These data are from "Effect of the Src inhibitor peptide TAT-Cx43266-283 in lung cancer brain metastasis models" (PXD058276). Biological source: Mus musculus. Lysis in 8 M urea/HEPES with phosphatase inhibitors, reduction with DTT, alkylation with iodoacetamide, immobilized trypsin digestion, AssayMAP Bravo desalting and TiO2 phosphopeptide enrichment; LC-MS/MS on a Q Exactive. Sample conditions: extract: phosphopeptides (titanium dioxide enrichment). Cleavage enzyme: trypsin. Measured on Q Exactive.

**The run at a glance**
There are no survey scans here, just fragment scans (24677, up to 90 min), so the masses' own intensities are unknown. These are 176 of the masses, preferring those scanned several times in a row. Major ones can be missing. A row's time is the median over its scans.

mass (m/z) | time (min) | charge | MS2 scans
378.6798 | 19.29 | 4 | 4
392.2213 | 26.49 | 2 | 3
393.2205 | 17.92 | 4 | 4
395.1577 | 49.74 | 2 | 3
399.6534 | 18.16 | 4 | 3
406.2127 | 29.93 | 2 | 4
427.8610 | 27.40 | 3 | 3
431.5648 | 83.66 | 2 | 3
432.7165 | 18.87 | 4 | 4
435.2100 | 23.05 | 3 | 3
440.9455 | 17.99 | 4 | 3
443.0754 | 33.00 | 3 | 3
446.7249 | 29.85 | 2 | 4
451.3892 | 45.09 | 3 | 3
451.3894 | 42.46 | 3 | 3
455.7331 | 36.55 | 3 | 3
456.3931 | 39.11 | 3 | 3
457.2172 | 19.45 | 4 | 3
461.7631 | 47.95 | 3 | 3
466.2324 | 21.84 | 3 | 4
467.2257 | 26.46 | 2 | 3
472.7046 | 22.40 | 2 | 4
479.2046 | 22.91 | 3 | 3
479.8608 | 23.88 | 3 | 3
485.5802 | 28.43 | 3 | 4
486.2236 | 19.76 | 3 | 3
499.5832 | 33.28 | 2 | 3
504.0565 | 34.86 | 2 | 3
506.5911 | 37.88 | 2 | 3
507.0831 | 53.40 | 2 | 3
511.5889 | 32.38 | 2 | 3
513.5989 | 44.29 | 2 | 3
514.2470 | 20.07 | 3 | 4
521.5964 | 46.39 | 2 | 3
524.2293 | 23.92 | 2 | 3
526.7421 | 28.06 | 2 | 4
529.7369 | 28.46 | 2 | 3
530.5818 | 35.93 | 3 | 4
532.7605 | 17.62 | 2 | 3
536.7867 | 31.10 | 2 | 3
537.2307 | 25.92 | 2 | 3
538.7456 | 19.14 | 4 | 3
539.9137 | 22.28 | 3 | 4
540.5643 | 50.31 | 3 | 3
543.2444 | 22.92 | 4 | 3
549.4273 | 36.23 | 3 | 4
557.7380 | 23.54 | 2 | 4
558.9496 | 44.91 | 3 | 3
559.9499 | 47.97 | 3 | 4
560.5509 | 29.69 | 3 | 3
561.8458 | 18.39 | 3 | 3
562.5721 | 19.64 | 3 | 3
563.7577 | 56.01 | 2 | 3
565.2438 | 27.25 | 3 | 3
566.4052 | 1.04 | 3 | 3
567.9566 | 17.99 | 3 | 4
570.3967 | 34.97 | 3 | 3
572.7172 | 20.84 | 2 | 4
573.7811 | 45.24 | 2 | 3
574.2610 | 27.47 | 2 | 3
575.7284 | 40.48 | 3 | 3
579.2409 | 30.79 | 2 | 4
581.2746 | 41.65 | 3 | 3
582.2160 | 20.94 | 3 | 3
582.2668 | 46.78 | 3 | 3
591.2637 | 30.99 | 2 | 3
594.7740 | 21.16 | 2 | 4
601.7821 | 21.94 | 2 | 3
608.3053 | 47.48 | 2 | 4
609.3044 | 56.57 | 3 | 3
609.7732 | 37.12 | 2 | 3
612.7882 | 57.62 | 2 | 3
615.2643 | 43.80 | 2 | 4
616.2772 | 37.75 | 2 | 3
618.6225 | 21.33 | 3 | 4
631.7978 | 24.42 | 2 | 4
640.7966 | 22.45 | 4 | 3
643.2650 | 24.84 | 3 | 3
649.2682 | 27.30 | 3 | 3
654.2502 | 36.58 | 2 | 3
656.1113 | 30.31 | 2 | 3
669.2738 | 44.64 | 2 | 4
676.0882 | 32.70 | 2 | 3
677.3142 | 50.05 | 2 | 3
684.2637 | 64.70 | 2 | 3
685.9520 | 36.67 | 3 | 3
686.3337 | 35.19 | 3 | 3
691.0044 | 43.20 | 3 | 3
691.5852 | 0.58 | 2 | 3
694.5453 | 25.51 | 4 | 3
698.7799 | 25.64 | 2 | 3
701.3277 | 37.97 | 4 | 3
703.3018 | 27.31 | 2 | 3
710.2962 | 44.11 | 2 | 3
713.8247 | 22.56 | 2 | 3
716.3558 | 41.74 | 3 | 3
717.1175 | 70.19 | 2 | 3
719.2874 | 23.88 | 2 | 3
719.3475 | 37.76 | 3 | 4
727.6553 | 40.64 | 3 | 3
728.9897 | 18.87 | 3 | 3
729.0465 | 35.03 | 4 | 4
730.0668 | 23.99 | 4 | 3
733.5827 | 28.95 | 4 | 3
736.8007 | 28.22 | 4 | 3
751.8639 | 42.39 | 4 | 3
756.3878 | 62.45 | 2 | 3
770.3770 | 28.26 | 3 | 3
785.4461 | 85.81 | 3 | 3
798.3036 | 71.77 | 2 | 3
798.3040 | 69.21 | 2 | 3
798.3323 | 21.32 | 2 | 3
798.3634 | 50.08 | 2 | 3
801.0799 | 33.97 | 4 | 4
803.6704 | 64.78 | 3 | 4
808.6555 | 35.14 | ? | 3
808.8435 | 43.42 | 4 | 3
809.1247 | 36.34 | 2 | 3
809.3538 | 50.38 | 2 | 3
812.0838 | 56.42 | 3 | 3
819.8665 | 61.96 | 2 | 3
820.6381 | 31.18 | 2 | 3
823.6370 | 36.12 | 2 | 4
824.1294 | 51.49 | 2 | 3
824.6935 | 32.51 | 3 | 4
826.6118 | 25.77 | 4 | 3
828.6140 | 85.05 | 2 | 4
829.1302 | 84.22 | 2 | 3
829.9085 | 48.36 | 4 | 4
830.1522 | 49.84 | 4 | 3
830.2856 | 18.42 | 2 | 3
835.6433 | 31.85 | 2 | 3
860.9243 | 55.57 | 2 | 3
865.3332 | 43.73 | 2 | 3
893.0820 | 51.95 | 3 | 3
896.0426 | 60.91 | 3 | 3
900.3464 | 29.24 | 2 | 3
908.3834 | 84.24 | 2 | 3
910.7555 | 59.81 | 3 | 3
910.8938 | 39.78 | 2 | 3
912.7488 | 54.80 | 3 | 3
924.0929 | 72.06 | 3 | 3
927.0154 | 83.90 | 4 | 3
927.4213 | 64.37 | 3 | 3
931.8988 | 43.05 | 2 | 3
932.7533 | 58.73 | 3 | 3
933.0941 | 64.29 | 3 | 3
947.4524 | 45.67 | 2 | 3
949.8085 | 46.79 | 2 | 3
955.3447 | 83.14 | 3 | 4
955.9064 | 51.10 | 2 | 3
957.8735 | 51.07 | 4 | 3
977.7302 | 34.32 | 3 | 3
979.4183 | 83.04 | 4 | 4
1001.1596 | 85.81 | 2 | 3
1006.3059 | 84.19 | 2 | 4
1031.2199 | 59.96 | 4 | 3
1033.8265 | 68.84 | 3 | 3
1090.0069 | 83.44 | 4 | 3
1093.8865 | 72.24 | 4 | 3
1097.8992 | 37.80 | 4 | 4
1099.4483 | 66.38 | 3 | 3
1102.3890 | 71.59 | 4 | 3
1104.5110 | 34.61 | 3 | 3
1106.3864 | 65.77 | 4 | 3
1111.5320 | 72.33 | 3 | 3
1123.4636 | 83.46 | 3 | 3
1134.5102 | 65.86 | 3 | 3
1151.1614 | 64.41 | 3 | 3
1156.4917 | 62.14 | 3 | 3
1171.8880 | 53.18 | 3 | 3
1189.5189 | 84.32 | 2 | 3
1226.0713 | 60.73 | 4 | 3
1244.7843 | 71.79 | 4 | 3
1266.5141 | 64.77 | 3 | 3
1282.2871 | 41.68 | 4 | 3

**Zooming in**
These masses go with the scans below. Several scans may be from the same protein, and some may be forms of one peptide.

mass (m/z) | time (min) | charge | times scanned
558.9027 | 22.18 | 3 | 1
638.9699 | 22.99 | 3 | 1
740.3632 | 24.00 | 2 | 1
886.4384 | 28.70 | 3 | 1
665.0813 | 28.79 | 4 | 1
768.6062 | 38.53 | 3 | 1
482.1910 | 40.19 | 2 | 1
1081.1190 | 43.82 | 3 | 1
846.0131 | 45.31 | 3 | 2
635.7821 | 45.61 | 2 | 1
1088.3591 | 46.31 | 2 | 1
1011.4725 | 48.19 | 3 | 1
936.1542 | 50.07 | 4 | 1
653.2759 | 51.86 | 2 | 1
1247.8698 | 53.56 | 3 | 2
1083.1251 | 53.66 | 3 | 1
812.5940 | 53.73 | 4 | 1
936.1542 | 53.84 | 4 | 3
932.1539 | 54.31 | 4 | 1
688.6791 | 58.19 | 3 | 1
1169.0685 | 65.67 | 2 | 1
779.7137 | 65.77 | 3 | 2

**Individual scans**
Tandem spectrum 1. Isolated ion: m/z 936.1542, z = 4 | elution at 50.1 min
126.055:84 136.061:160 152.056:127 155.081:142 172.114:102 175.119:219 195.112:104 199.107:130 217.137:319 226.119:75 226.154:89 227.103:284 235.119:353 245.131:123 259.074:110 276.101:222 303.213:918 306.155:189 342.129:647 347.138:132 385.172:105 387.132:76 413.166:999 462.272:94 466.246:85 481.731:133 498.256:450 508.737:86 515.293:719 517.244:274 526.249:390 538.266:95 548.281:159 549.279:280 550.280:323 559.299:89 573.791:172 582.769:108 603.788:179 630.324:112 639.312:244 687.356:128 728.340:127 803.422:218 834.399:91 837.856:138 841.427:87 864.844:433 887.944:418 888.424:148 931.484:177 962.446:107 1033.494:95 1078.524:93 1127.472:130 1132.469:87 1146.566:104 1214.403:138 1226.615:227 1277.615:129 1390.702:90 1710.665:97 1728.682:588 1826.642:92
Fragment ions: [(413.166, "int PEDA"), (303.213, "y2+"), (515.293, "y4+"), (342.129, "int PED"), (1728.682, "y15-H3PO4+"), (864.844, "y15-H3PO4++"), (526.249, "int PEDAI"), (550.280, "b5+"), (217.137, "a2+"), (639.312, "b12++"), (175.119, "y1+"), (803.422, "b8+"), (306.155, "int PHA"), (603.788, "b11++"), (931.484, "b9+"), (347.138, "int M[Oxidation]QA"), (1127.472, "y20-H3PO4++"), (1277.615, "b12+"), (245.131, "b2+"), (630.324, "y5+"), (1078.524, "b10+"), (1826.642, "y15+"), (1390.702, "b13+"), (559.299, "int PHAPGV"), (1132.469, "y9+"), (466.246, "b9++"), (226.119, "int APG")]
Call: MLPHAPGVQM[Oxidation]QAIPEDAIPEES[Phospho]GDEDEEDPDKR
Confidence: strong

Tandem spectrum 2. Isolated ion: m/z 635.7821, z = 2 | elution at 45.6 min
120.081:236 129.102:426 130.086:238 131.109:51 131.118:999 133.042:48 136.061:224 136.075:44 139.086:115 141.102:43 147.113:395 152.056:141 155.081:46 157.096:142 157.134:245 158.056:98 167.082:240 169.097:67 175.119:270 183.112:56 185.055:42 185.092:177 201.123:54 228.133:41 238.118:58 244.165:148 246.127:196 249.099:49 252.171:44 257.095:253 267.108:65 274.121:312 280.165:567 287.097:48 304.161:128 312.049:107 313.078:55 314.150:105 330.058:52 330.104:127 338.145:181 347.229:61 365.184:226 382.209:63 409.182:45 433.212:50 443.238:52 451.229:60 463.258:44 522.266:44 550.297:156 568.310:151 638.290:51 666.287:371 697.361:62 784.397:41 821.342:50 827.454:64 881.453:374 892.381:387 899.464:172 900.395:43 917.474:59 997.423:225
Fragment ions: [(129.102, "y1-H2O+"), (147.113, "y1+"), (666.287, "y6+"), (274.121, "b2+"), (130.086, "y1-NH3+"), (120.081, "immonium F"), (997.423, "y9+"), (246.127, "a2+"), (899.464, "y9-H3PO4+"), (568.310, "y6-H3PO4+"), (244.165, "y2+"), (133.042, "immonium C(cam)"), (900.395, "y8+")]
Call: LC[Carbamidomethyl]PSFPASS[Phospho]PK
Confidence: moderate
Could also be: LC[Carbamidomethyl]PSFPAS[Phospho]SPK (very weak)

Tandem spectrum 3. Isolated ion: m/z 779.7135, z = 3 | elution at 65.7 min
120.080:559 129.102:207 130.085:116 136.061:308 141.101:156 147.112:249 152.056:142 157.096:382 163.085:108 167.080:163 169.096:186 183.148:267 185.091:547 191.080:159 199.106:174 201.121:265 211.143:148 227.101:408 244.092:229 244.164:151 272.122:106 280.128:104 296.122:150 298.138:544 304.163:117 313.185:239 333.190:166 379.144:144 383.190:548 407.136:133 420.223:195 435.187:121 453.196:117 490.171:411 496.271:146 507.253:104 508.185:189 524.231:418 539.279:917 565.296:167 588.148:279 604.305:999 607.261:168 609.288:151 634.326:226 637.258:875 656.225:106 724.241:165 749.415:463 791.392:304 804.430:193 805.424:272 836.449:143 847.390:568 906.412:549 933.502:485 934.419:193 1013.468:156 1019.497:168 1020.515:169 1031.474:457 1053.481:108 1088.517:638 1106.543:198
Fragment ions: [(539.279, "y5-H3PO4+"), (637.258, "y5+"), (1088.517, "b11-H2O+"), (847.390, "y7+"), (906.412, "b9+"), (383.190, "int PGLD"), (185.091, "int SP"), (298.138, "b3+"), (933.502, "y9-H3PO4+"), (749.415, "y7-H3PO4+"), (1031.474, "y9+"), (524.231, "b5+"), (227.101, "int PE"), (157.096, "y3-H3PO4++"), (791.392, "b8+"), (183.148, "int PL-CO"), (201.121, "int LS"), (147.112, "y1+"), (313.185, "y3-H3PO4+"), (129.102, "y1-H2O+"), (934.419, "y8+"), (169.096, "b2+"), (199.106, "int PE-CO"), (1019.497, "b10+"), (167.080, "int SP-H2O"), (1013.468, "y9-H2O+"), (141.101, "a2+"), (609.288, "int PEPGLD"), (244.164, "y2+"), (211.143, "int PL"), (496.271, "int PGLDL"), (836.449, "y8-H3PO4+"), (453.196, "int PEPE"), (130.085, "y1-NH3+"), (272.122, "int SPS"), (280.128, "b3-H2O+")]
Call: APEPEPGLDLSLSPSPLPES[Phospho]PK
Confidence: very strong

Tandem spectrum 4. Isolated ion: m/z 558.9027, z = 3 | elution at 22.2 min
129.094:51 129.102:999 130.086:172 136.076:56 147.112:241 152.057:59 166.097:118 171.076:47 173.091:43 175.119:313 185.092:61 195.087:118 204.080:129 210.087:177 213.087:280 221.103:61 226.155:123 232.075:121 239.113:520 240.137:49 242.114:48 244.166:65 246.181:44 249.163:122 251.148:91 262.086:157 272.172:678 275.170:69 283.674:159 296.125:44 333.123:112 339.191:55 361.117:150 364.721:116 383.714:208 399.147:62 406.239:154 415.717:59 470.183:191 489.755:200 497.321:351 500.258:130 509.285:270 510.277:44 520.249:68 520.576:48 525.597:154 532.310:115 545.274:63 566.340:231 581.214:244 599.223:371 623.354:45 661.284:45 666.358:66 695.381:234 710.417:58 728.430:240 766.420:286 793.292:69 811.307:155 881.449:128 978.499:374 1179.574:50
Fragment ions: [(272.172, "y2+"), (239.113, "b2+"), (978.499, "y9-H3PO4+"), (599.223, "b5+"), (497.321, "y4+"), (175.119, "y1+"), (766.420, "y7-H3PO4+"), (213.087, "int PD"), (581.214, "b5-H2O+"), (695.381, "y6-H3PO4+"), (566.340, "y5-H3PO4+"), (383.714, "y7-H3PO4++"), (489.755, "y9-H3PO4++"), (470.183, "b4+"), (283.674, "y5-H3PO4++"), (262.086, "int TC[Carbamidomethyl]"), (811.307, "b7+"), (361.117, "int C[Carbamidomethyl]AE"), (204.080, "int C[Carbamidomethyl]A-CO"), (881.449, "y8-H3PO4+"), (226.155, "int PK"), (249.163, "y4++"), (232.075, "int C[Carbamidomethyl]A"), (333.123, "int TC[Carbamidomethyl]A"), (793.292, "b7-H2O+"), (399.147, "b3+"), (185.092, "int PD-CO"), (221.103, "b2-H2O+")]
Call: HTC[Carbamidomethyl]AEPDAES[Phospho]PKPR
Confidence: very strong

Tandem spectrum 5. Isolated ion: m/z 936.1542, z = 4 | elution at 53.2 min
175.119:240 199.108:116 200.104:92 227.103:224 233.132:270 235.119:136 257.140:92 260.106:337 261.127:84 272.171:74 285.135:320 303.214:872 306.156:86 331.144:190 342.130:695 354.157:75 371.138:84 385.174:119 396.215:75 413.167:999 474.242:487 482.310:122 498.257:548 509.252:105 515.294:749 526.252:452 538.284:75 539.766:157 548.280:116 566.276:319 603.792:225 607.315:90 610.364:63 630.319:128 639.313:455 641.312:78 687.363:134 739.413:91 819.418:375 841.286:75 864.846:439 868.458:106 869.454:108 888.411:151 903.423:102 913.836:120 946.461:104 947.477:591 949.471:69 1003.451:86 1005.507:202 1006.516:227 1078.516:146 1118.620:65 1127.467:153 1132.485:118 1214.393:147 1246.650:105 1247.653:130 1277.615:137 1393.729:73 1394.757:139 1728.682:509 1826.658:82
Same precursor as scan 1, but 3 min later. A modification may sit on another residue here, which would move the fragments between the two sites. Recurring here: that scan's b12+, b12++, y1+, y2+, y4+, y5+, y9+ and y15+.
Fragment ions: [(413.167, "int PEDA"), (303.214, "y2+"), (515.294, "y4+"), (342.130, "int PED"), (947.477, "b9+"), (1728.682, "y15-H3PO4+"), (474.242, "b9++"), (639.313, "b12++"), (526.252, "int PEDAI"), (864.846, "y15-H3PO4++"), (819.418, "b8+"), (260.106, "int QM"), (566.276, "b5+"), (233.132, "a2+"), (175.119, "y1+"), (603.792, "b11++"), (227.103, "int PE"), (331.144, "int MQA"), (539.766, "b10++"), (1127.467, "y20-H3PO4++"), (888.411, "y7+"), (1078.516, "b10+"), (1277.615, "b12+"), (235.119, "int PH"), (630.319, "y5+"), (913.836, "y15++"), (1132.485, "y9+"), (199.108, "int PE-CO"), (200.104, "int QA"), (306.156, "int PHA"), (261.127, "b2+"), (1826.658, "y15+"), (641.312, "int PGVQMQ"), (538.284, "a5+"), (949.471, "b18-H2O++")]
Call: M[Oxidation]LPHAPGVQMQAIPEDAIPEES[Phospho]GDEDEEDPDKR
Confidence: very strong

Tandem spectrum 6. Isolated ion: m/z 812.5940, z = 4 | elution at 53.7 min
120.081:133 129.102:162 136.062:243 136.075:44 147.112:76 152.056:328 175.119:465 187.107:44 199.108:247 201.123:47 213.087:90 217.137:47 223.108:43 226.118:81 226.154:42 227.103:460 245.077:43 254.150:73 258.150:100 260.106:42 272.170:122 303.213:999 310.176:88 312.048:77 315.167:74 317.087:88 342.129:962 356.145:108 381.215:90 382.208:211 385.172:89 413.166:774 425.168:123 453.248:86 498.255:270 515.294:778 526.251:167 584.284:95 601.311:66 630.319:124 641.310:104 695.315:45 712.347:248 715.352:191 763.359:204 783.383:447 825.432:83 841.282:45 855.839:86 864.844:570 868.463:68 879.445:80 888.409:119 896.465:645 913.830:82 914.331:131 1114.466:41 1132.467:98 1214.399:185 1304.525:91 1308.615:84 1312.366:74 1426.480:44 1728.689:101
Relative to scan 1, the neutral mass is about 494.24 Da lighter. Shared peaks include that scan's y1+, y2+, y4+, y5+ and y9+. Moved by the same mass: scan 1's b10+ to 584.284 (b6+ here), b12+ to 783.383 (b8+ here), b13+ to 896.465 (b9+ here).
Fragment ions: [(303.213, "y2+"), (342.129, "int PED"), (515.294, "y4+"), (413.166, "int PEDA"), (896.465, "b9+"), (864.844, "y15-H3PO4++"), (175.119, "y1+"), (227.103, "int PE"), (783.383, "b8+"), (712.347, "b7+"), (199.108, "int PE-CO"), (382.208, "int PGVQ"), (526.251, "int PEDAI"), (914.331, "y15++ M+1"), (630.319, "y5+"), (888.409, "y7+"), (356.145, "int PEE"), (641.310, "int PGVQMQ"), (1728.689, "y15-H3PO4+"), (258.150, "y4++"), (1132.467, "y9+"), (584.284, "b6+"), (1304.525, "y11+"), (213.087, "int DP"), (453.248, "b5+"), (1308.615, "b13+"), (913.830, "y15++"), (226.118, "b3+"), (879.445, "b9-NH3+"), (254.150, "int PGV"), (695.315, "b7-NH3+"), (245.077, "int ED"), (260.106, "int QM"), (1114.466, "y9-H2O+")]
Call: APGVQMQAIPEDAIPEES[Phospho]GDEDEEDPDKR
Confidence: very strong

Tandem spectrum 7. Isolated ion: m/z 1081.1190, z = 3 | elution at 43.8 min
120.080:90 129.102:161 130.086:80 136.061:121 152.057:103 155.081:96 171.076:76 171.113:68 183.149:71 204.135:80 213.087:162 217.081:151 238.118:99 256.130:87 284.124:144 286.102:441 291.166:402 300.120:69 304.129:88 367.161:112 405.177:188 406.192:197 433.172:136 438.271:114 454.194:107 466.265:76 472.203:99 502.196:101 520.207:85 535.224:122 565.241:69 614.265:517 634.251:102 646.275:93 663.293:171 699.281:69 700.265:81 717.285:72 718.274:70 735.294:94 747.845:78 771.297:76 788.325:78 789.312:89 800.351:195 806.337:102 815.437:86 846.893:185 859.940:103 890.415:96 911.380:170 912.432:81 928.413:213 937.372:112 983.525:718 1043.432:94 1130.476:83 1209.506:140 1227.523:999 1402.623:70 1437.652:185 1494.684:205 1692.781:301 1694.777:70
Fragment ions: [(1227.523, "y11+"), (614.265, "y11++"), (286.102, "b3-H2O+"), (291.166, "y3+"), (1692.781, "y16+"), (928.413, "y8+"), (1494.684, "y14+"), (406.192, "y4+"), (800.351, "y7+"), (846.893, "y16++"), (1437.652, "y13+"), (663.293, "y6+"), (911.380, "b9+"), (213.087, "int PD"), (129.102, "y1-H2O+"), (217.081, "b2+"), (284.124, "int PDA"), (1209.506, "y23++"), (433.172, "b4-H2O+"), (806.337, "b8-H2O+"), (634.251, "b6-H2O+"), (472.203, "int PDATS"), (238.118, "int PTG-H2O"), (155.081, "int GP"), (890.415, "y17++"), (1043.432, "y9+"), (735.294, "b7-H2O+"), (646.275, "y6-NH3+"), (120.080, "immonium F"), (256.130, "int PTG"), (520.207, "b5-H2O+"), (1130.476, "y10+"), (204.135, "y2+"), (130.086, "y1-NH3+"), (747.845, "y14++"), (466.265, "int PTGPL"), (300.120, "int PSD")]
Call: TDSFSNTASS[Phospho]PDATSPTGPLPSDQHQEDSGK
Confidence: weak
Could also be: TDSFSNTAS[Phospho]SPDATSPTGPLPSDQHQEDSGK (very weak); TDSFSNTASSPDATS[Phospho]PTGPLPSDQHQEDSGK (very weak)

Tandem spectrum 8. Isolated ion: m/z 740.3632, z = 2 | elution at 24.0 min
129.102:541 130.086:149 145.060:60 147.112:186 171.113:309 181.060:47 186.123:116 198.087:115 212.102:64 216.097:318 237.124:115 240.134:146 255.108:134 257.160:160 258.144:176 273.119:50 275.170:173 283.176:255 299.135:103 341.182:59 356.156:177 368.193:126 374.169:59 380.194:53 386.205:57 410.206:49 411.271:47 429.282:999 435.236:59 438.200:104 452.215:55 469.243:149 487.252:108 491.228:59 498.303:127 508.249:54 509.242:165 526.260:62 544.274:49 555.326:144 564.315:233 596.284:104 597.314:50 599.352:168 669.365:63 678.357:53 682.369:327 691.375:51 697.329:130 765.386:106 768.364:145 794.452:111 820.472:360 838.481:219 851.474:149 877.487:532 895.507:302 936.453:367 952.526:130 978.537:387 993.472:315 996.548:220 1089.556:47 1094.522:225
Fragment ions: [(429.282, "y4+"), (129.102, "y1-H2O+"), (936.453, "y9+"), (216.097, "int SQ"), (993.472, "y10+"), (171.113, "b2+"), (895.507, "y10-H3PO4+"), (283.176, "int PGK"), (1094.522, "y11+"), (996.548, "y11-H3PO4+"), (838.481, "y9-H3PO4+"), (147.112, "y1+"), (258.144, "b3+"), (599.352, "y6-H3PO4+"), (469.243, "b5-H2O+"), (130.086, "y1-NH3+"), (240.134, "b3-H2O+"), (768.364, "y7+"), (255.108, "int GSQ-H2O"), (697.329, "y6+"), (498.303, "y5-H3PO4+"), (368.193, "b4-H2O+"), (186.123, "int GK"), (198.087, "int SQ-H2O"), (487.252, "b5+"), (765.386, "b9-H2O+"), (596.284, "y5+"), (526.260, "b6-H2O+"), (145.060, "int GS"), (374.169, "int GSQT"), (341.182, "int PAAT"), (386.205, "b4+"), (691.375, "precursor-H3PO4++"), (273.119, "int GSQ"), (544.274, "b6+"), (411.271, "y4-H2O+")]
Call: LGSQTGPAATS[Phospho]PGKK
Confidence: very strong

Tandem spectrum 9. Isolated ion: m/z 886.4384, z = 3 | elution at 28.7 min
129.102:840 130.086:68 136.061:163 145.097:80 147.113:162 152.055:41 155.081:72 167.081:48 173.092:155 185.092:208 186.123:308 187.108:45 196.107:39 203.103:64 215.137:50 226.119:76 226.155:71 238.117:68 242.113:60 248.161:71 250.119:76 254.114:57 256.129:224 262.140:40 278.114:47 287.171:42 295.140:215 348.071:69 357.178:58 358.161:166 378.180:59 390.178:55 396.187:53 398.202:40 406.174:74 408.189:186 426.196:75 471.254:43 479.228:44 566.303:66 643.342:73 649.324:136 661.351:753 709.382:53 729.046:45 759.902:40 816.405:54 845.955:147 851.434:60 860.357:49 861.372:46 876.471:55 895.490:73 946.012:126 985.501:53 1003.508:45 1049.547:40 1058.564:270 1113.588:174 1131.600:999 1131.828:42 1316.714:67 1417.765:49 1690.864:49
Fragment ions: [(1131.600, "y12+"), (129.102, "y1-H2O+"), (661.351, "y7+"), (186.123, "int GK"), (1058.564, "y22++"), (256.129, "b3-H2O+"), (185.092, "int PS"), (1113.588, "y12-H2O+"), (147.113, "y1+"), (173.092, "b2+"), (845.955, "y18++"), (946.012, "y20++"), (145.097, "a2+"), (226.119, "int PQ"), (643.342, "y7-H2O+"), (895.490, "y19++"), (155.081, "b2-H2O+"), (226.155, "int KP"), (248.161, "y2+"), (130.086, "y1-NH3+"), (1316.714, "y14+"), (566.303, "y12++"), (203.103, "int TT"), (357.178, "b4-H2O+"), (876.471, "y9+"), (709.382, "y15++"), (1417.765, "y15+"), (167.081, "int PS-H2O"), (471.254, "int PSASK"), (287.171, "int TGK"), (1049.547, "y22-H2O++"), (759.902, "y16++")]
Call: ATTTS[Phospho]PQTVATTTGKPSASKPGTGTTK
Confidence: moderate
Could also be: ATT[Phospho]TSPQTVATTTGKPSASKPGTGTTK (very weak); ATTT[Phospho]SPQTVATTTGKPSASKPGTGTTK (very weak)

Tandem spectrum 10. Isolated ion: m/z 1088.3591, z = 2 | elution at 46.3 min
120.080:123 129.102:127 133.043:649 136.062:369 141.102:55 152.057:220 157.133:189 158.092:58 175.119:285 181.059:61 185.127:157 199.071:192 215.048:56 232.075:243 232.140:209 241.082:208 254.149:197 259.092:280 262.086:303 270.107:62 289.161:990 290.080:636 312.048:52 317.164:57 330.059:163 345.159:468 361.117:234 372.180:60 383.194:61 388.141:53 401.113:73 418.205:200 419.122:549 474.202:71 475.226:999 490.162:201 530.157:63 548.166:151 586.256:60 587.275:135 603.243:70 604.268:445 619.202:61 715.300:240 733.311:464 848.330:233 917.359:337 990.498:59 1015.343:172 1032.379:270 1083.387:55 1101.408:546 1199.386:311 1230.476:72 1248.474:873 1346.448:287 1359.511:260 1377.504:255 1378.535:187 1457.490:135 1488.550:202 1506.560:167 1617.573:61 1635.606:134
Fragment ions: [(475.226, "y5+"), (289.161, "y3+"), (133.043, "immonium C(cam)"), (290.080, "int C[Carbamidomethyl]E"), (419.122, "int C[Carbamidomethyl]EE"), (345.159, "b3+"), (733.311, "y7+"), (604.268, "y6+"), (917.359, "y9-H3PO4+"), (1199.386, "y11-H3PO4+"), (262.086, "int C[Carbamidomethyl]E-CO"), (1346.448, "y12-H3PO4+"), (175.119, "y1+"), (259.092, "int EE"), (1032.379, "y10-H3PO4+"), (232.075, "int AC[Carbamidomethyl]"), (715.300, "y7-H2O+"), (361.117, "int AC[Carbamidomethyl]E"), (848.330, "y8+"), (232.140, "y2+"), (241.082, "int EE-H2O"), (490.162, "int AC[Carbamidomethyl]EE"), (418.205, "y4+"), (157.133, "a2+"), (1015.343, "y9+"), (185.127, "b2+"), (548.166, "int C[Carbamidomethyl]EEE"), (120.080, "immonium F"), (401.113, "int C[Carbamidomethyl]EE-H2O"), (474.202, "b4+"), (603.243, "b5+"), (586.256, "y6-H2O+"), (158.092, "y1-NH3+"), (317.164, "a3+")]
Call: IAC[Carbamidomethyl]EEEFS[Phospho]DS[Phospho]DEEGEGGR
Confidence: very strong

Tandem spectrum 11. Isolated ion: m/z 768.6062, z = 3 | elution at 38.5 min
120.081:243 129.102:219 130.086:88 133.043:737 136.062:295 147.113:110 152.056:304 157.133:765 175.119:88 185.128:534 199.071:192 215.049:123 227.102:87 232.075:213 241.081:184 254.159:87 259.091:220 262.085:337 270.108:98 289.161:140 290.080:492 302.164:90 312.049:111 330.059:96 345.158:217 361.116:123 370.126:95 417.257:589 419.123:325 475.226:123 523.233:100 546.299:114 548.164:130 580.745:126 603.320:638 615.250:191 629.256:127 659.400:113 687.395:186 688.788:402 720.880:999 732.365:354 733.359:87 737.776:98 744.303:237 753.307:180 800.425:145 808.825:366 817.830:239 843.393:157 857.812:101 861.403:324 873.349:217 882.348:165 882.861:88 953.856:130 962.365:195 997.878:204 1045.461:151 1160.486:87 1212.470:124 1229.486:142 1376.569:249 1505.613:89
Relative to scan 10, this peptide measures about 128.09 Da heavier. Recurring here: scan 10's b2+ and b3+. Shifted by that mass: scan 10's y3+ to 417.257 (y4+ here), y4+ to 546.299 (y5+ here), y5+ to 603.320 (y6+ here), y6+ to 732.365 (y7+ here), y7+ to 861.403 (y8+ here).
Fragment ions: [(157.133, "a2+"), (133.043, "immonium C(cam)"), (603.320, "y6+"), (417.257, "y4+"), (185.128, "b2+"), (732.365, "y7+"), (419.123, "int C[Carbamidomethyl]EE"), (861.403, "y8+"), (120.081, "immonium F"), (129.102, "y1-H2O+"), (345.158, "b3+"), (843.393, "y8-H2O+"), (1045.461, "y10-H3PO4+"), (548.164, "int C[Carbamidomethyl]EEE"), (580.745, "y11-H3PO4++"), (361.116, "int AC[Carbamidomethyl]E"), (546.299, "y5+"), (147.113, "y1+"), (523.233, "y10-H3PO4++"), (737.776, "y13-H3PO4++"), (302.164, "y6++"), (130.086, "y1-NH3+"), (1160.486, "y11-H3PO4+")]
Call: IAC[Carbamidomethyl]EEEFS[Phospho]DS[Phospho]DEEGEGGRK
Confidence: very strong

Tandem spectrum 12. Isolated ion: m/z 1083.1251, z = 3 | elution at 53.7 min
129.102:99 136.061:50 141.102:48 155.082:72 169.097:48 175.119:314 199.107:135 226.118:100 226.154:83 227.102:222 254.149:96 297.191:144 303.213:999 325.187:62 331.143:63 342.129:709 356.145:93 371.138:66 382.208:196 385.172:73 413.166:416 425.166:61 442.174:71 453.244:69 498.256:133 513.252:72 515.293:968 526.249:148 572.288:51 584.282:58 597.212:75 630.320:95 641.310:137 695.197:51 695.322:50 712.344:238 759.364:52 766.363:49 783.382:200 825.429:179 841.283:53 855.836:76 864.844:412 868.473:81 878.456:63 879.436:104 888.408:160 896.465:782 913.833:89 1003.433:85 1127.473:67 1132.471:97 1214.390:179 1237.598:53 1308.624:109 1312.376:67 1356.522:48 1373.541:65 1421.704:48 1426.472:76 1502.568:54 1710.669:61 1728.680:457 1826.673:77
The same neutral mass as scan 6, at another charge and at about the same time. The peaks in common include scan 6's b13+, y1+, y2+, y4+, y5+, y7+, y9+ and y15++.
Fragment ions: [(303.213, "y2+"), (515.293, "y4+"), (896.465, "b9+"), (342.129, "int PED"), (1728.680, "y15-H3PO4+"), (413.166, "int PEDA"), (864.844, "y15-H3PO4++"), (175.119, "y1+"), (712.344, "b7+"), (227.102, "int PE"), (783.382, "b8+"), (382.208, "int PGVQ"), (888.408, "y7+"), (526.249, "int PEDAI"), (297.191, "a4+"), (641.310, "int PGVQMQ"), (199.107, "int PE-CO"), (1308.624, "b13+"), (879.436, "b9-NH3+"), (226.118, "b3+"), (1132.471, "y9+"), (254.149, "int PGV"), (630.320, "y5+"), (356.145, "int PEE"), (913.833, "y15++"), (1003.433, "y8+"), (868.473, "a9+"), (1826.673, "y15+"), (155.082, "int PG"), (513.252, "int PGVQM"), (453.244, "b5+"), (1127.473, "y20-H3PO4++"), (1373.541, "y12-H3PO4+"), (331.143, "int MQA"), (878.456, "b9-H2O+"), (325.187, "b4+"), (584.282, "b6+"), (1237.598, "b12+"), (759.364, "y6+"), (695.322, "b7-NH3+"), (169.097, "b2+"), (141.102, "a2+"), (1421.704, "b14+")]
Call: APGVQMQAIPEDAIPEES[Phospho]GDEDEEDPDKR
Confidence: very strong

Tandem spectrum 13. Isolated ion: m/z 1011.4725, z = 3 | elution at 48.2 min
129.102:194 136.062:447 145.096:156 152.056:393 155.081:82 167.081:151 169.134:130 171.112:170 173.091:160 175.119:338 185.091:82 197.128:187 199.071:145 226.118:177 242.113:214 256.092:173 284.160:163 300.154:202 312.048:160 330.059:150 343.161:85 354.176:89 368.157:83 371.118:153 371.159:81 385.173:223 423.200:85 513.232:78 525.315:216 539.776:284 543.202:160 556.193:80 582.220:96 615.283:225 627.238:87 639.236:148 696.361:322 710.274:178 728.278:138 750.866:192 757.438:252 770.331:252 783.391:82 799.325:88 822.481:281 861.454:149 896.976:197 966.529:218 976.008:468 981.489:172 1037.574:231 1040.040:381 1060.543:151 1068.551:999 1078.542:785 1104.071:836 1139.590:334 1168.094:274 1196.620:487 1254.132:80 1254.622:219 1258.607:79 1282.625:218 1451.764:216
Fragment ions: [(1068.551, "y24++"), (1104.071, "y25++"), (1196.620, "y28++"), (976.008, "y21++"), (1040.040, "y23++"), (175.119, "y1+"), (1139.590, "y26++"), (822.481, "y8+"), (1168.094, "y27++"), (1037.574, "y11+"), (966.529, "y10+"), (1282.625, "y30++"), (1451.764, "y15+"), (525.315, "y5+"), (242.113, "b3-H3PO4+"), (896.976, "y19++"), (197.128, "int PV"), (171.112, "int VA"), (543.202, "b6-H3PO4+"), (173.091, "b2+"), (145.096, "a2+"), (167.081, "int SP-H2O"), (861.454, "y18++"), (728.278, "b9-H3PO4+"), (169.134, "int PV-CO"), (799.325, "b10-H3PO4+"), (185.091, "int SP"), (155.081, "b2-H2O+"), (371.159, "b4-H3PO4+"), (1254.132, "y29++")]
Call: TAS[Phospho]EGDGGAAGGAGTAGGRPMSVAGSPLSPGPVR
Confidence: strong
Could also be: T[Phospho]ASEGDGGAAGGAGTAGGRPMSVAGSPLSPGPVR (very weak)

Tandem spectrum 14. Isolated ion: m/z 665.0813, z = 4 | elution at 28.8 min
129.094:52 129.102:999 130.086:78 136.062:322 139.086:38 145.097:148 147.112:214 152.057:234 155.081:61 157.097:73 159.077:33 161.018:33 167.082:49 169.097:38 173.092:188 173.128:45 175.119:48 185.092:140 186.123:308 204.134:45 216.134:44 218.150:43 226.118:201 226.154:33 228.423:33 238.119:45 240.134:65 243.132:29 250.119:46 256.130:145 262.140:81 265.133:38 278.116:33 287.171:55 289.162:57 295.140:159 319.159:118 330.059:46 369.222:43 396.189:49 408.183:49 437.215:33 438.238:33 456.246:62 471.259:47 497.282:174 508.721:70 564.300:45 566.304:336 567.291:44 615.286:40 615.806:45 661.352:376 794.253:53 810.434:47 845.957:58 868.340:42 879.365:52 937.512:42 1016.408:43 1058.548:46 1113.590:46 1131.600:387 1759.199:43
Fragment ions: [(129.102, "y1-H2O+"), (1131.600, "y12+"), (661.352, "y7+"), (566.304, "y12++"), (147.112, "y1+"), (173.092, "b2+"), (145.097, "a2+"), (256.130, "b3-H2O+"), (130.086, "y1-NH3+"), (155.081, "b2-H2O+"), (845.957, "y18++"), (287.171, "int TGK"), (471.259, "int PSASK"), (810.434, "y17++"), (1113.590, "y12-H2O+"), (564.300, "y6+"), (868.340, "b8+")]
Call: ATTTS[Phospho]PQTVATTTGKPSASKPGTGTTK
Confidence: moderate
Could also be: ATT[Phospho]TSPQTVATTTGKPSASKPGTGTTK (very weak); ATTT[Phospho]SPQTVATTTGKPSASKPGTGTTK (very weak)

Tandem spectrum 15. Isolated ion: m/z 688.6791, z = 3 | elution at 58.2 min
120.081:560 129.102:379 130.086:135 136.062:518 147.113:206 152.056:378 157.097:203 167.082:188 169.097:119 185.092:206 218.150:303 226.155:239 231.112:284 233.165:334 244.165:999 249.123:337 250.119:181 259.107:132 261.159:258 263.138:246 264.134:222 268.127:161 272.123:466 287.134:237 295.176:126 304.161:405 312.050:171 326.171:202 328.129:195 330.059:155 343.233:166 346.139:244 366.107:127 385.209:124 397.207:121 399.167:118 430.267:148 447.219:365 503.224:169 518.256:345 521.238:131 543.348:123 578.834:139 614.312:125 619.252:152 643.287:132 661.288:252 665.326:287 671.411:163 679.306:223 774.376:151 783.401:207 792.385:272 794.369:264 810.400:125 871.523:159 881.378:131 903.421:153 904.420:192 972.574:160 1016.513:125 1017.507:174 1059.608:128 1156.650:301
Fragment ions: [(244.165, "y2+"), (272.123, "int PSS"), (129.102, "y1-H2O+"), (1156.650, "y11+"), (226.155, "y2-H2O+"), (147.113, "y1+"), (343.233, "y3+"), (671.411, "y6+"), (972.574, "y9+"), (871.523, "y8+"), (430.267, "y4+"), (578.834, "y11++"), (130.086, "y1-NH3+"), (1059.608, "y10+"), (614.312, "int PSTSLQ"), (810.400, "b9-H3PO4+"), (543.348, "y5+")]
Call: ASS[Phospho]PPSSTIPSTSLQLSVPK
Confidence: weak
Could also be: AS[Phospho]SPPSSTIPSTSLQLSVPK (very weak); ASSPPS[Phospho]STIPSTSLQLSVPK (very weak); ASSPPSS[Phospho]TIPSTSLQLSVPK (very weak)

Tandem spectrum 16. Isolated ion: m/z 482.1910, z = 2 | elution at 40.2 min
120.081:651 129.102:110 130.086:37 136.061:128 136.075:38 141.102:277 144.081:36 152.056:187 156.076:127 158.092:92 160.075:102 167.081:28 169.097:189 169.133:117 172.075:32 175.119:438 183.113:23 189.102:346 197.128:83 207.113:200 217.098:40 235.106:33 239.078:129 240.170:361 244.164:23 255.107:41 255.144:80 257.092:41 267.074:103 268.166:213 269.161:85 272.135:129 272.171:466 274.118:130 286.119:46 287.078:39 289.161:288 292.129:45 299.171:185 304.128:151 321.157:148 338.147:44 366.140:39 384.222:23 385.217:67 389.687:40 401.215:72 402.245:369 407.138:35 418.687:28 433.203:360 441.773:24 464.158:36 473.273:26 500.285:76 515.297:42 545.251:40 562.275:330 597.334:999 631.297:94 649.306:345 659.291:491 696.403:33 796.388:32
Fragment ions: [(120.081, "immonium F"), (175.119, "y1+"), (402.245, "y3+"), (433.203, "precursor-H3PO4++"), (649.306, "y5+"), (562.275, "y4+"), (289.161, "y2+"), (304.128, "b3-H3PO4+"), (272.135, "y2-NH3+"), (631.297, "y5-H2O+"), (158.092, "y1-NH3+"), (385.217, "y3-NH3+"), (217.098, "b2-H3PO4+"), (545.251, "y4-NH3+"), (389.687, "y6-H2O++"), (287.078, "a2+"), (464.158, "b4-H3PO4+")]
Call: S[Phospho]FSC[Carbamidomethyl]LNR
Confidence: very strong

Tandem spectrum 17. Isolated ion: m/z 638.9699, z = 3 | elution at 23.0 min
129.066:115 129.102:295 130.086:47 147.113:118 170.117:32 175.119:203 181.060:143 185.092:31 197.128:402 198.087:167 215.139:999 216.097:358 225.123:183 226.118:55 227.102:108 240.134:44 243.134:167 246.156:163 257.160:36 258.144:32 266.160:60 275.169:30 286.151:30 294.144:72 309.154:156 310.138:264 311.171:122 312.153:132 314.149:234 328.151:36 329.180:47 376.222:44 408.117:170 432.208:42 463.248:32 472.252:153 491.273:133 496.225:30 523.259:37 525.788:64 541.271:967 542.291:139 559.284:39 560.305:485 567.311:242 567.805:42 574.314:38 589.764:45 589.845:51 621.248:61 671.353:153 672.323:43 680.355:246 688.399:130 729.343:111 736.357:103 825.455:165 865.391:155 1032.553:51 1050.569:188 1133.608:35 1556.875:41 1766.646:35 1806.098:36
Fragment ions: [(215.139, "a2+"), (560.305, "y5+"), (129.102, "y1-H2O+"), (680.355, "y12-H3PO4++"), (567.311, "y10-H3PO4++"), (1050.569, "y9+"), (225.123, "b2-H2O+"), (408.117, "int PET[Phospho]"), (243.134, "b2+"), (825.455, "y7+"), (542.291, "y5-H2O+"), (491.273, "int PQHK"), (312.153, "b3-H2O+"), (688.399, "y6+"), (311.171, "int ISQ-H2O"), (147.113, "y1+"), (729.343, "y12++"), (525.788, "y9++"), (1032.553, "y9-H2O+"), (130.086, "y1-NH3+"), (329.180, "int ISQ"), (376.222, "y3+"), (257.160, "y2-H2O+"), (1133.608, "y10-H3PO4+"), (258.144, "y2-NH3+"), (463.248, "y4+"), (275.169, "y2+")]
Call: EISQPET[Phospho]PQHKPSTQK
Confidence: very strong

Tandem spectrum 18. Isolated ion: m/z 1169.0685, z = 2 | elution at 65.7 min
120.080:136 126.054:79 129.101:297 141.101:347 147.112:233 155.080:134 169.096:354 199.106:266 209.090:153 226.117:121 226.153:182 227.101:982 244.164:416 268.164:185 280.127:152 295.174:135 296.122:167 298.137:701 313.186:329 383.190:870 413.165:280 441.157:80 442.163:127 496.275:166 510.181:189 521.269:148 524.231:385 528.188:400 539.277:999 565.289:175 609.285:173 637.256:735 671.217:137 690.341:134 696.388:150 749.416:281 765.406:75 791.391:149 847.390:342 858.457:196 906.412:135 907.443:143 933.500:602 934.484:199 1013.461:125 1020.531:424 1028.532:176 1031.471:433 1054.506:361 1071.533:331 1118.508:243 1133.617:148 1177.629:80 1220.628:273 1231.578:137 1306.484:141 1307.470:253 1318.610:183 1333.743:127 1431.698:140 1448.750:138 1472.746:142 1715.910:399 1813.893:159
Same neutral mass as scan 3, at another charge and at about the same time. The peaks in common include scan 3's b5+, b8+, b9+, y1+, y2+, y5+, y7+ and y9+.
Fragment ions: [(539.277, "y5-H3PO4+"), (227.101, "int PE"), (383.190, "int PGLD"), (637.256, "y5+"), (298.137, "b3+"), (933.500, "y9-H3PO4+"), (1031.471, "y9+"), (1020.531, "y10-H3PO4+"), (244.164, "y2+"), (1715.910, "y17-H3PO4+"), (524.231, "b5+"), (169.096, "b2+"), (141.101, "a2+"), (847.390, "y7+"), (313.186, "y3-H3PO4+"), (129.101, "y1-H2O+"), (749.416, "y7-H3PO4+"), (199.106, "int PE-CO"), (1118.508, "y10+"), (147.112, "y1+"), (858.457, "y17-H3PO4++"), (268.164, "int PGL"), (1318.610, "y12+"), (226.153, "y2-H2O+"), (609.285, "int PEPGLD"), (496.275, "int PGLDL"), (1813.893, "y17+"), (209.090, "int PE-H2O"), (280.127, "b3-H2O+"), (791.391, "b8+"), (1133.617, "y11-H3PO4+"), (907.443, "y17++"), (1431.698, "y13+"), (1448.750, "y14-H3PO4+"), (1231.578, "y11+"), (906.412, "b9+"), (155.080, "int PG"), (1013.461, "y9-H2O+")]
Call: APEPEPGLDLSLSPSPLPES[Phospho]PK
Confidence: very strong

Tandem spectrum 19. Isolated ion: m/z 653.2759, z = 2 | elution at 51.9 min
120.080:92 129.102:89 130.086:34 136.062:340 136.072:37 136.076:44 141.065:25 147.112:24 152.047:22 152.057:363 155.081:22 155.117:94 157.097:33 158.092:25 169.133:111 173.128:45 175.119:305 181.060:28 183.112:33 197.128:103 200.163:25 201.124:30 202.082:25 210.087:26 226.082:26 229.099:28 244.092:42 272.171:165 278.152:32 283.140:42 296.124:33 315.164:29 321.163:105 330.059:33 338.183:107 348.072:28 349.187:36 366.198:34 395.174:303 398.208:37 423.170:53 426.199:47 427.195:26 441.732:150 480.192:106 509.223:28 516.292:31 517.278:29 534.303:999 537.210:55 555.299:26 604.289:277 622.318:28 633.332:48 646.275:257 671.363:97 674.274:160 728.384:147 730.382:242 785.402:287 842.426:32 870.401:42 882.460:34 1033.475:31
Fragment ions: nothing assigned
Call: unidentified

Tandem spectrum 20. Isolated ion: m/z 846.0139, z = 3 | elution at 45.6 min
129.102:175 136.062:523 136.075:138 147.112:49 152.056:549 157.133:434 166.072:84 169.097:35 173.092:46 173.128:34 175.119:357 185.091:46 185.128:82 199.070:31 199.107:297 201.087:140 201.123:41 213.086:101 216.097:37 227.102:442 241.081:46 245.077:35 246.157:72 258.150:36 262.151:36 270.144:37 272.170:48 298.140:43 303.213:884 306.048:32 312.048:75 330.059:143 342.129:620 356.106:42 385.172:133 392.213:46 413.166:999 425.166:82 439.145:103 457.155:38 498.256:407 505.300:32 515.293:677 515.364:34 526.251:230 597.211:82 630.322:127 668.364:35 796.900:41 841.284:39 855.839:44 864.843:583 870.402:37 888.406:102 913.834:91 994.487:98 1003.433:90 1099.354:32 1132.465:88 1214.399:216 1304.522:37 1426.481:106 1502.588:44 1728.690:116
Relative to scan 6, this peptide measures about 711.33 Da lighter. The peaks in common include scan 6's y2+, y4+, y4++, y5+, y7+, y9+, y11+ and y15++.
Fragment ions: [(413.166, "int PEDA"), (303.213, "y2+"), (515.293, "y4+"), (342.129, "int PED"), (864.843, "y15-H3PO4++"), (157.133, "a2+"), (498.256, "a5+"), (175.119, "y1+"), (526.251, "b5+"), (630.322, "y5+"), (1728.690, "y15-H3PO4+"), (888.406, "y7+"), (913.834, "y15++"), (1003.433, "y8+"), (1132.465, "y9+"), (185.128, "b2+"), (1502.588, "y13-H3PO4+"), (457.155, "int EDPD"), (870.402, "y7-H2O+"), (1304.522, "y11+"), (258.150, "y4++")]
Call: AIPEDAIPEES[Phospho]GDEDEEDPDKR
Confidence: very strong

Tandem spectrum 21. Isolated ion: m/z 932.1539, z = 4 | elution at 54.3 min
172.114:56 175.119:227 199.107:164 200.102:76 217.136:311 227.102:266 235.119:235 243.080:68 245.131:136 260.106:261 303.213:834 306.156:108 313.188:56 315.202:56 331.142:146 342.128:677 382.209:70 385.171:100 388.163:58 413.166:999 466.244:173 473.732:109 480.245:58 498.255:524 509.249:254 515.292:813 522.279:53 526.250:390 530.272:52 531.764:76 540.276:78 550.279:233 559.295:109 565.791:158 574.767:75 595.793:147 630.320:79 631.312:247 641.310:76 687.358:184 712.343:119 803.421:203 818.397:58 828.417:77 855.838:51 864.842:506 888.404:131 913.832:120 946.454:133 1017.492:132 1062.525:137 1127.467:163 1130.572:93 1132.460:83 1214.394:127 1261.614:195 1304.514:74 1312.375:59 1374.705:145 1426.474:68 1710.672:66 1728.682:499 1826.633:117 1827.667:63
Compared with scan 1, this peptide measures about 16.00 Da lighter. Shared peaks include scan 1's b2+, b5+, b8+, b9++, y1+, y2+, y4+ and y5+. Shifted by that mass, divided by the ion's charge: scan 1's b10+ to 1062.525, b11++ to 595.793, b12+ to 1261.614, b12++ to 631.312, b13+ to 1374.705.
Fragment ions: [(413.166, "int PEDA"), (303.213, "y2+"), (515.292, "y4+"), (342.128, "int PED"), (864.842, "y15-H3PO4++"), (1728.682, "y15-H3PO4+"), (526.250, "int PEDAI"), (217.136, "a2+"), (227.102, "int PE"), (260.106, "int QM"), (631.312, "b12++"), (235.119, "int PH"), (550.279, "b5+"), (175.119, "y1+"), (803.421, "b8+"), (1261.614, "b12+"), (466.244, "b9++"), (199.107, "int PE-CO"), (1127.467, "y20-H3PO4++"), (595.793, "b11++"), (331.142, "int MQA"), (1374.705, "b13+"), (1062.525, "b10+"), (245.131, "b2+"), (888.404, "y7+"), (913.832, "y15++"), (559.295, "int PHAPGV"), (306.156, "int PHA"), (630.320, "y5+"), (531.764, "b10++"), (200.102, "int QA"), (641.310, "int PGVQMQ"), (1304.514, "y11+"), (382.209, "int PGVQ"), (388.163, "int QMQ"), (313.188, "int QAI")]
Call: MLPHAPGVQMQAIPEDAIPEES[Phospho]GDEDEEDPDKR
Confidence: very strong

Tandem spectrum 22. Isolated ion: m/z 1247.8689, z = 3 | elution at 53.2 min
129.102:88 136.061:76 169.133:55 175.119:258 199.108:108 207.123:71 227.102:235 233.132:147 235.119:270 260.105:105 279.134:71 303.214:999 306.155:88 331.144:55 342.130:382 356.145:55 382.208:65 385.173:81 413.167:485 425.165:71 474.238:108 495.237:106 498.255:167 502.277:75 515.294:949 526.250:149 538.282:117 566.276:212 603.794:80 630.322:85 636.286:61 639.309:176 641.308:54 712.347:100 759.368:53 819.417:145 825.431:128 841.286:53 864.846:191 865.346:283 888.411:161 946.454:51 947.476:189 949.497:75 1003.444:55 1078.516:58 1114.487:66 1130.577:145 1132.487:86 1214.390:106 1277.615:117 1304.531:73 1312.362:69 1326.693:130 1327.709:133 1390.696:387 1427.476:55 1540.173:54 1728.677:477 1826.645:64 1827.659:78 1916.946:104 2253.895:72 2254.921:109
Same neutral mass as scan 1, at another charge, but 3 min later. A modification may sit on another residue here, which would move the fragments between the two sites. Shared peaks include that scan's b12++, b13+, y1+, y2+, y4+, y5+, y9+ and y15+.
Fragment ions: [(303.214, "y2+"), (515.294, "y4+"), (413.167, "int PEDA"), (1728.677, "y15-H3PO4+"), (1390.696, "b13+"), (342.130, "int PED"), (865.346, "y15-H3PO4++ M+1"), (235.119, "int PH"), (175.119, "y1+"), (227.102, "int PE"), (566.276, "b5+"), (864.846, "y15-H3PO4++"), (947.476, "b9+"), (639.309, "b12++"), (888.411, "y7+"), (526.250, "int PEDAI"), (233.132, "a2+"), (819.417, "b8+"), (1326.693, "b13-CH4SO+"), (538.282, "a5+"), (1277.615, "b12+"), (199.108, "int PE-CO"), (474.238, "b9++"), (495.237, "b4+"), (260.105, "int QM"), (306.155, "int PHA"), (1132.487, "y9+"), (630.322, "y5+"), (603.794, "b11++"), (1827.659, "y15+ M+1"), (502.277, "b5-CH4SO+"), (1304.531, "y11+"), (207.123, "int PH-CO"), (382.208, "int PGVQ"), (1826.645, "y15+"), (1078.516, "b10+"), (356.145, "int PEE"), (331.144, "int MQA"), (1003.444, "y8+"), (641.308, "int PGVQMQ"), (759.368, "y6+")]
Call: M[Oxidation]LPHAPGVQMQAIPEDAIPEES[Phospho]GDEDEEDPDKR
Confidence: very strong

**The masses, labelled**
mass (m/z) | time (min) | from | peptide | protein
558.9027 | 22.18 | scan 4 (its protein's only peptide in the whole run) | HTC[Carbamidomethyl]AEPDAES[Phospho]PKPR | Inpp5b (rests on one peptide)
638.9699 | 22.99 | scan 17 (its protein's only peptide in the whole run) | EISQPET[Phospho]PQHKPSTQK | Prim2 (rests on one peptide)
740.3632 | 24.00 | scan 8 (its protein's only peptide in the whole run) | LGSQTGPAATS[Phospho]PGKK | Arhgap22 (rests on one peptide)
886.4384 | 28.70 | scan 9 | ATTTS[Phospho]PQTVATTTGKPSASKPGTGTTK (site uncertain) | Znf280c
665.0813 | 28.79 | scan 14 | ATTTS[Phospho]PQTVATTTGKPSASKPGTGTTK (site uncertain) | Znf280c
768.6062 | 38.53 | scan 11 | IAC[Carbamidomethyl]EEEFS[Phospho]DS[Phospho]DEEGEGGRK | Hdac1
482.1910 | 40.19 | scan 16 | S[Phospho]FSC[Carbamidomethyl]LNR | Mast4
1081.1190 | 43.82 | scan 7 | TDSFSNTASS[Phospho]PDATSPTGPLPSDQHQEDSGK (site uncertain) | Arhgap25
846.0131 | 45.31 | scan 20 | AIPEDAIPEES[Phospho]GDEDEEDPDKR | Hdac1
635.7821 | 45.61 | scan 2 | LC[Carbamidomethyl]PSFPASS[Phospho]PK (site uncertain) | Irs2
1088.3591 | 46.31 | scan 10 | IAC[Carbamidomethyl]EEEFS[Phospho]DS[Phospho]DEEGEGGR | Hdac1
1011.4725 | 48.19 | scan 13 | TAS[Phospho]EGDGGAAGGAGTAGGRPMSVAGSPLSPGPVR (site uncertain) | Irs2
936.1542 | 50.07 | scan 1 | MLPHAPGVQM[Oxidation]QAIPEDAIPEES[Phospho]GDEDEEDPDKR | Hdac1
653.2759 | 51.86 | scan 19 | unassigned | -
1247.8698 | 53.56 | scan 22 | M[Oxidation]LPHAPGVQMQAIPEDAIPEES[Phospho]GDEDEEDPDKR | Hdac1
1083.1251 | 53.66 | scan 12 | APGVQMQAIPEDAIPEES[Phospho]GDEDEEDPDKR | Hdac1
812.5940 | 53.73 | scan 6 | APGVQMQAIPEDAIPEES[Phospho]GDEDEEDPDKR | Hdac1
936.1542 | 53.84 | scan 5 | M[Oxidation]LPHAPGVQMQAIPEDAIPEES[Phospho]GDEDEEDPDKR | Hdac1
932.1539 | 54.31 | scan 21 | MLPHAPGVQMQAIPEDAIPEES[Phospho]GDEDEEDPDKR | Hdac1
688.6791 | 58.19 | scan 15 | ASS[Phospho]PPSSTIPSTSLQLSVPK (site uncertain) | Znf280c
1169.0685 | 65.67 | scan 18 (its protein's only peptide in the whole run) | APEPEPGLDLSLSPSPLPES[Phospho]PK | Ppp1r35 (rests on one peptide)
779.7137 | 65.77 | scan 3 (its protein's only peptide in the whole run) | APEPEPGLDLSLSPSPLPES[Phospho]PK | Ppp1r35 (rests on one peptide)

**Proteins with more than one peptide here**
- Scans 1, 5, 6, 10, 11, 12, 20, 21 and 22: 5 peptides of Histone deacetylase 1 (Hdac1, O09106). These scans cover residues 372-404 and 414-432 of its 482 residues.
- Scans 2 and 13: 2 peptides of Insulin receptor substrate 2 (Irs2, P81122). These scans cover residues 360-393 and 608-618 of its 1321 residues.
- Scans 9, 14 and 15: 2 peptides of Zinc finger protein 280C (Znf280c, Q6P3Y5). These scans cover residues 530-549 and 566-592 of its 742 residues.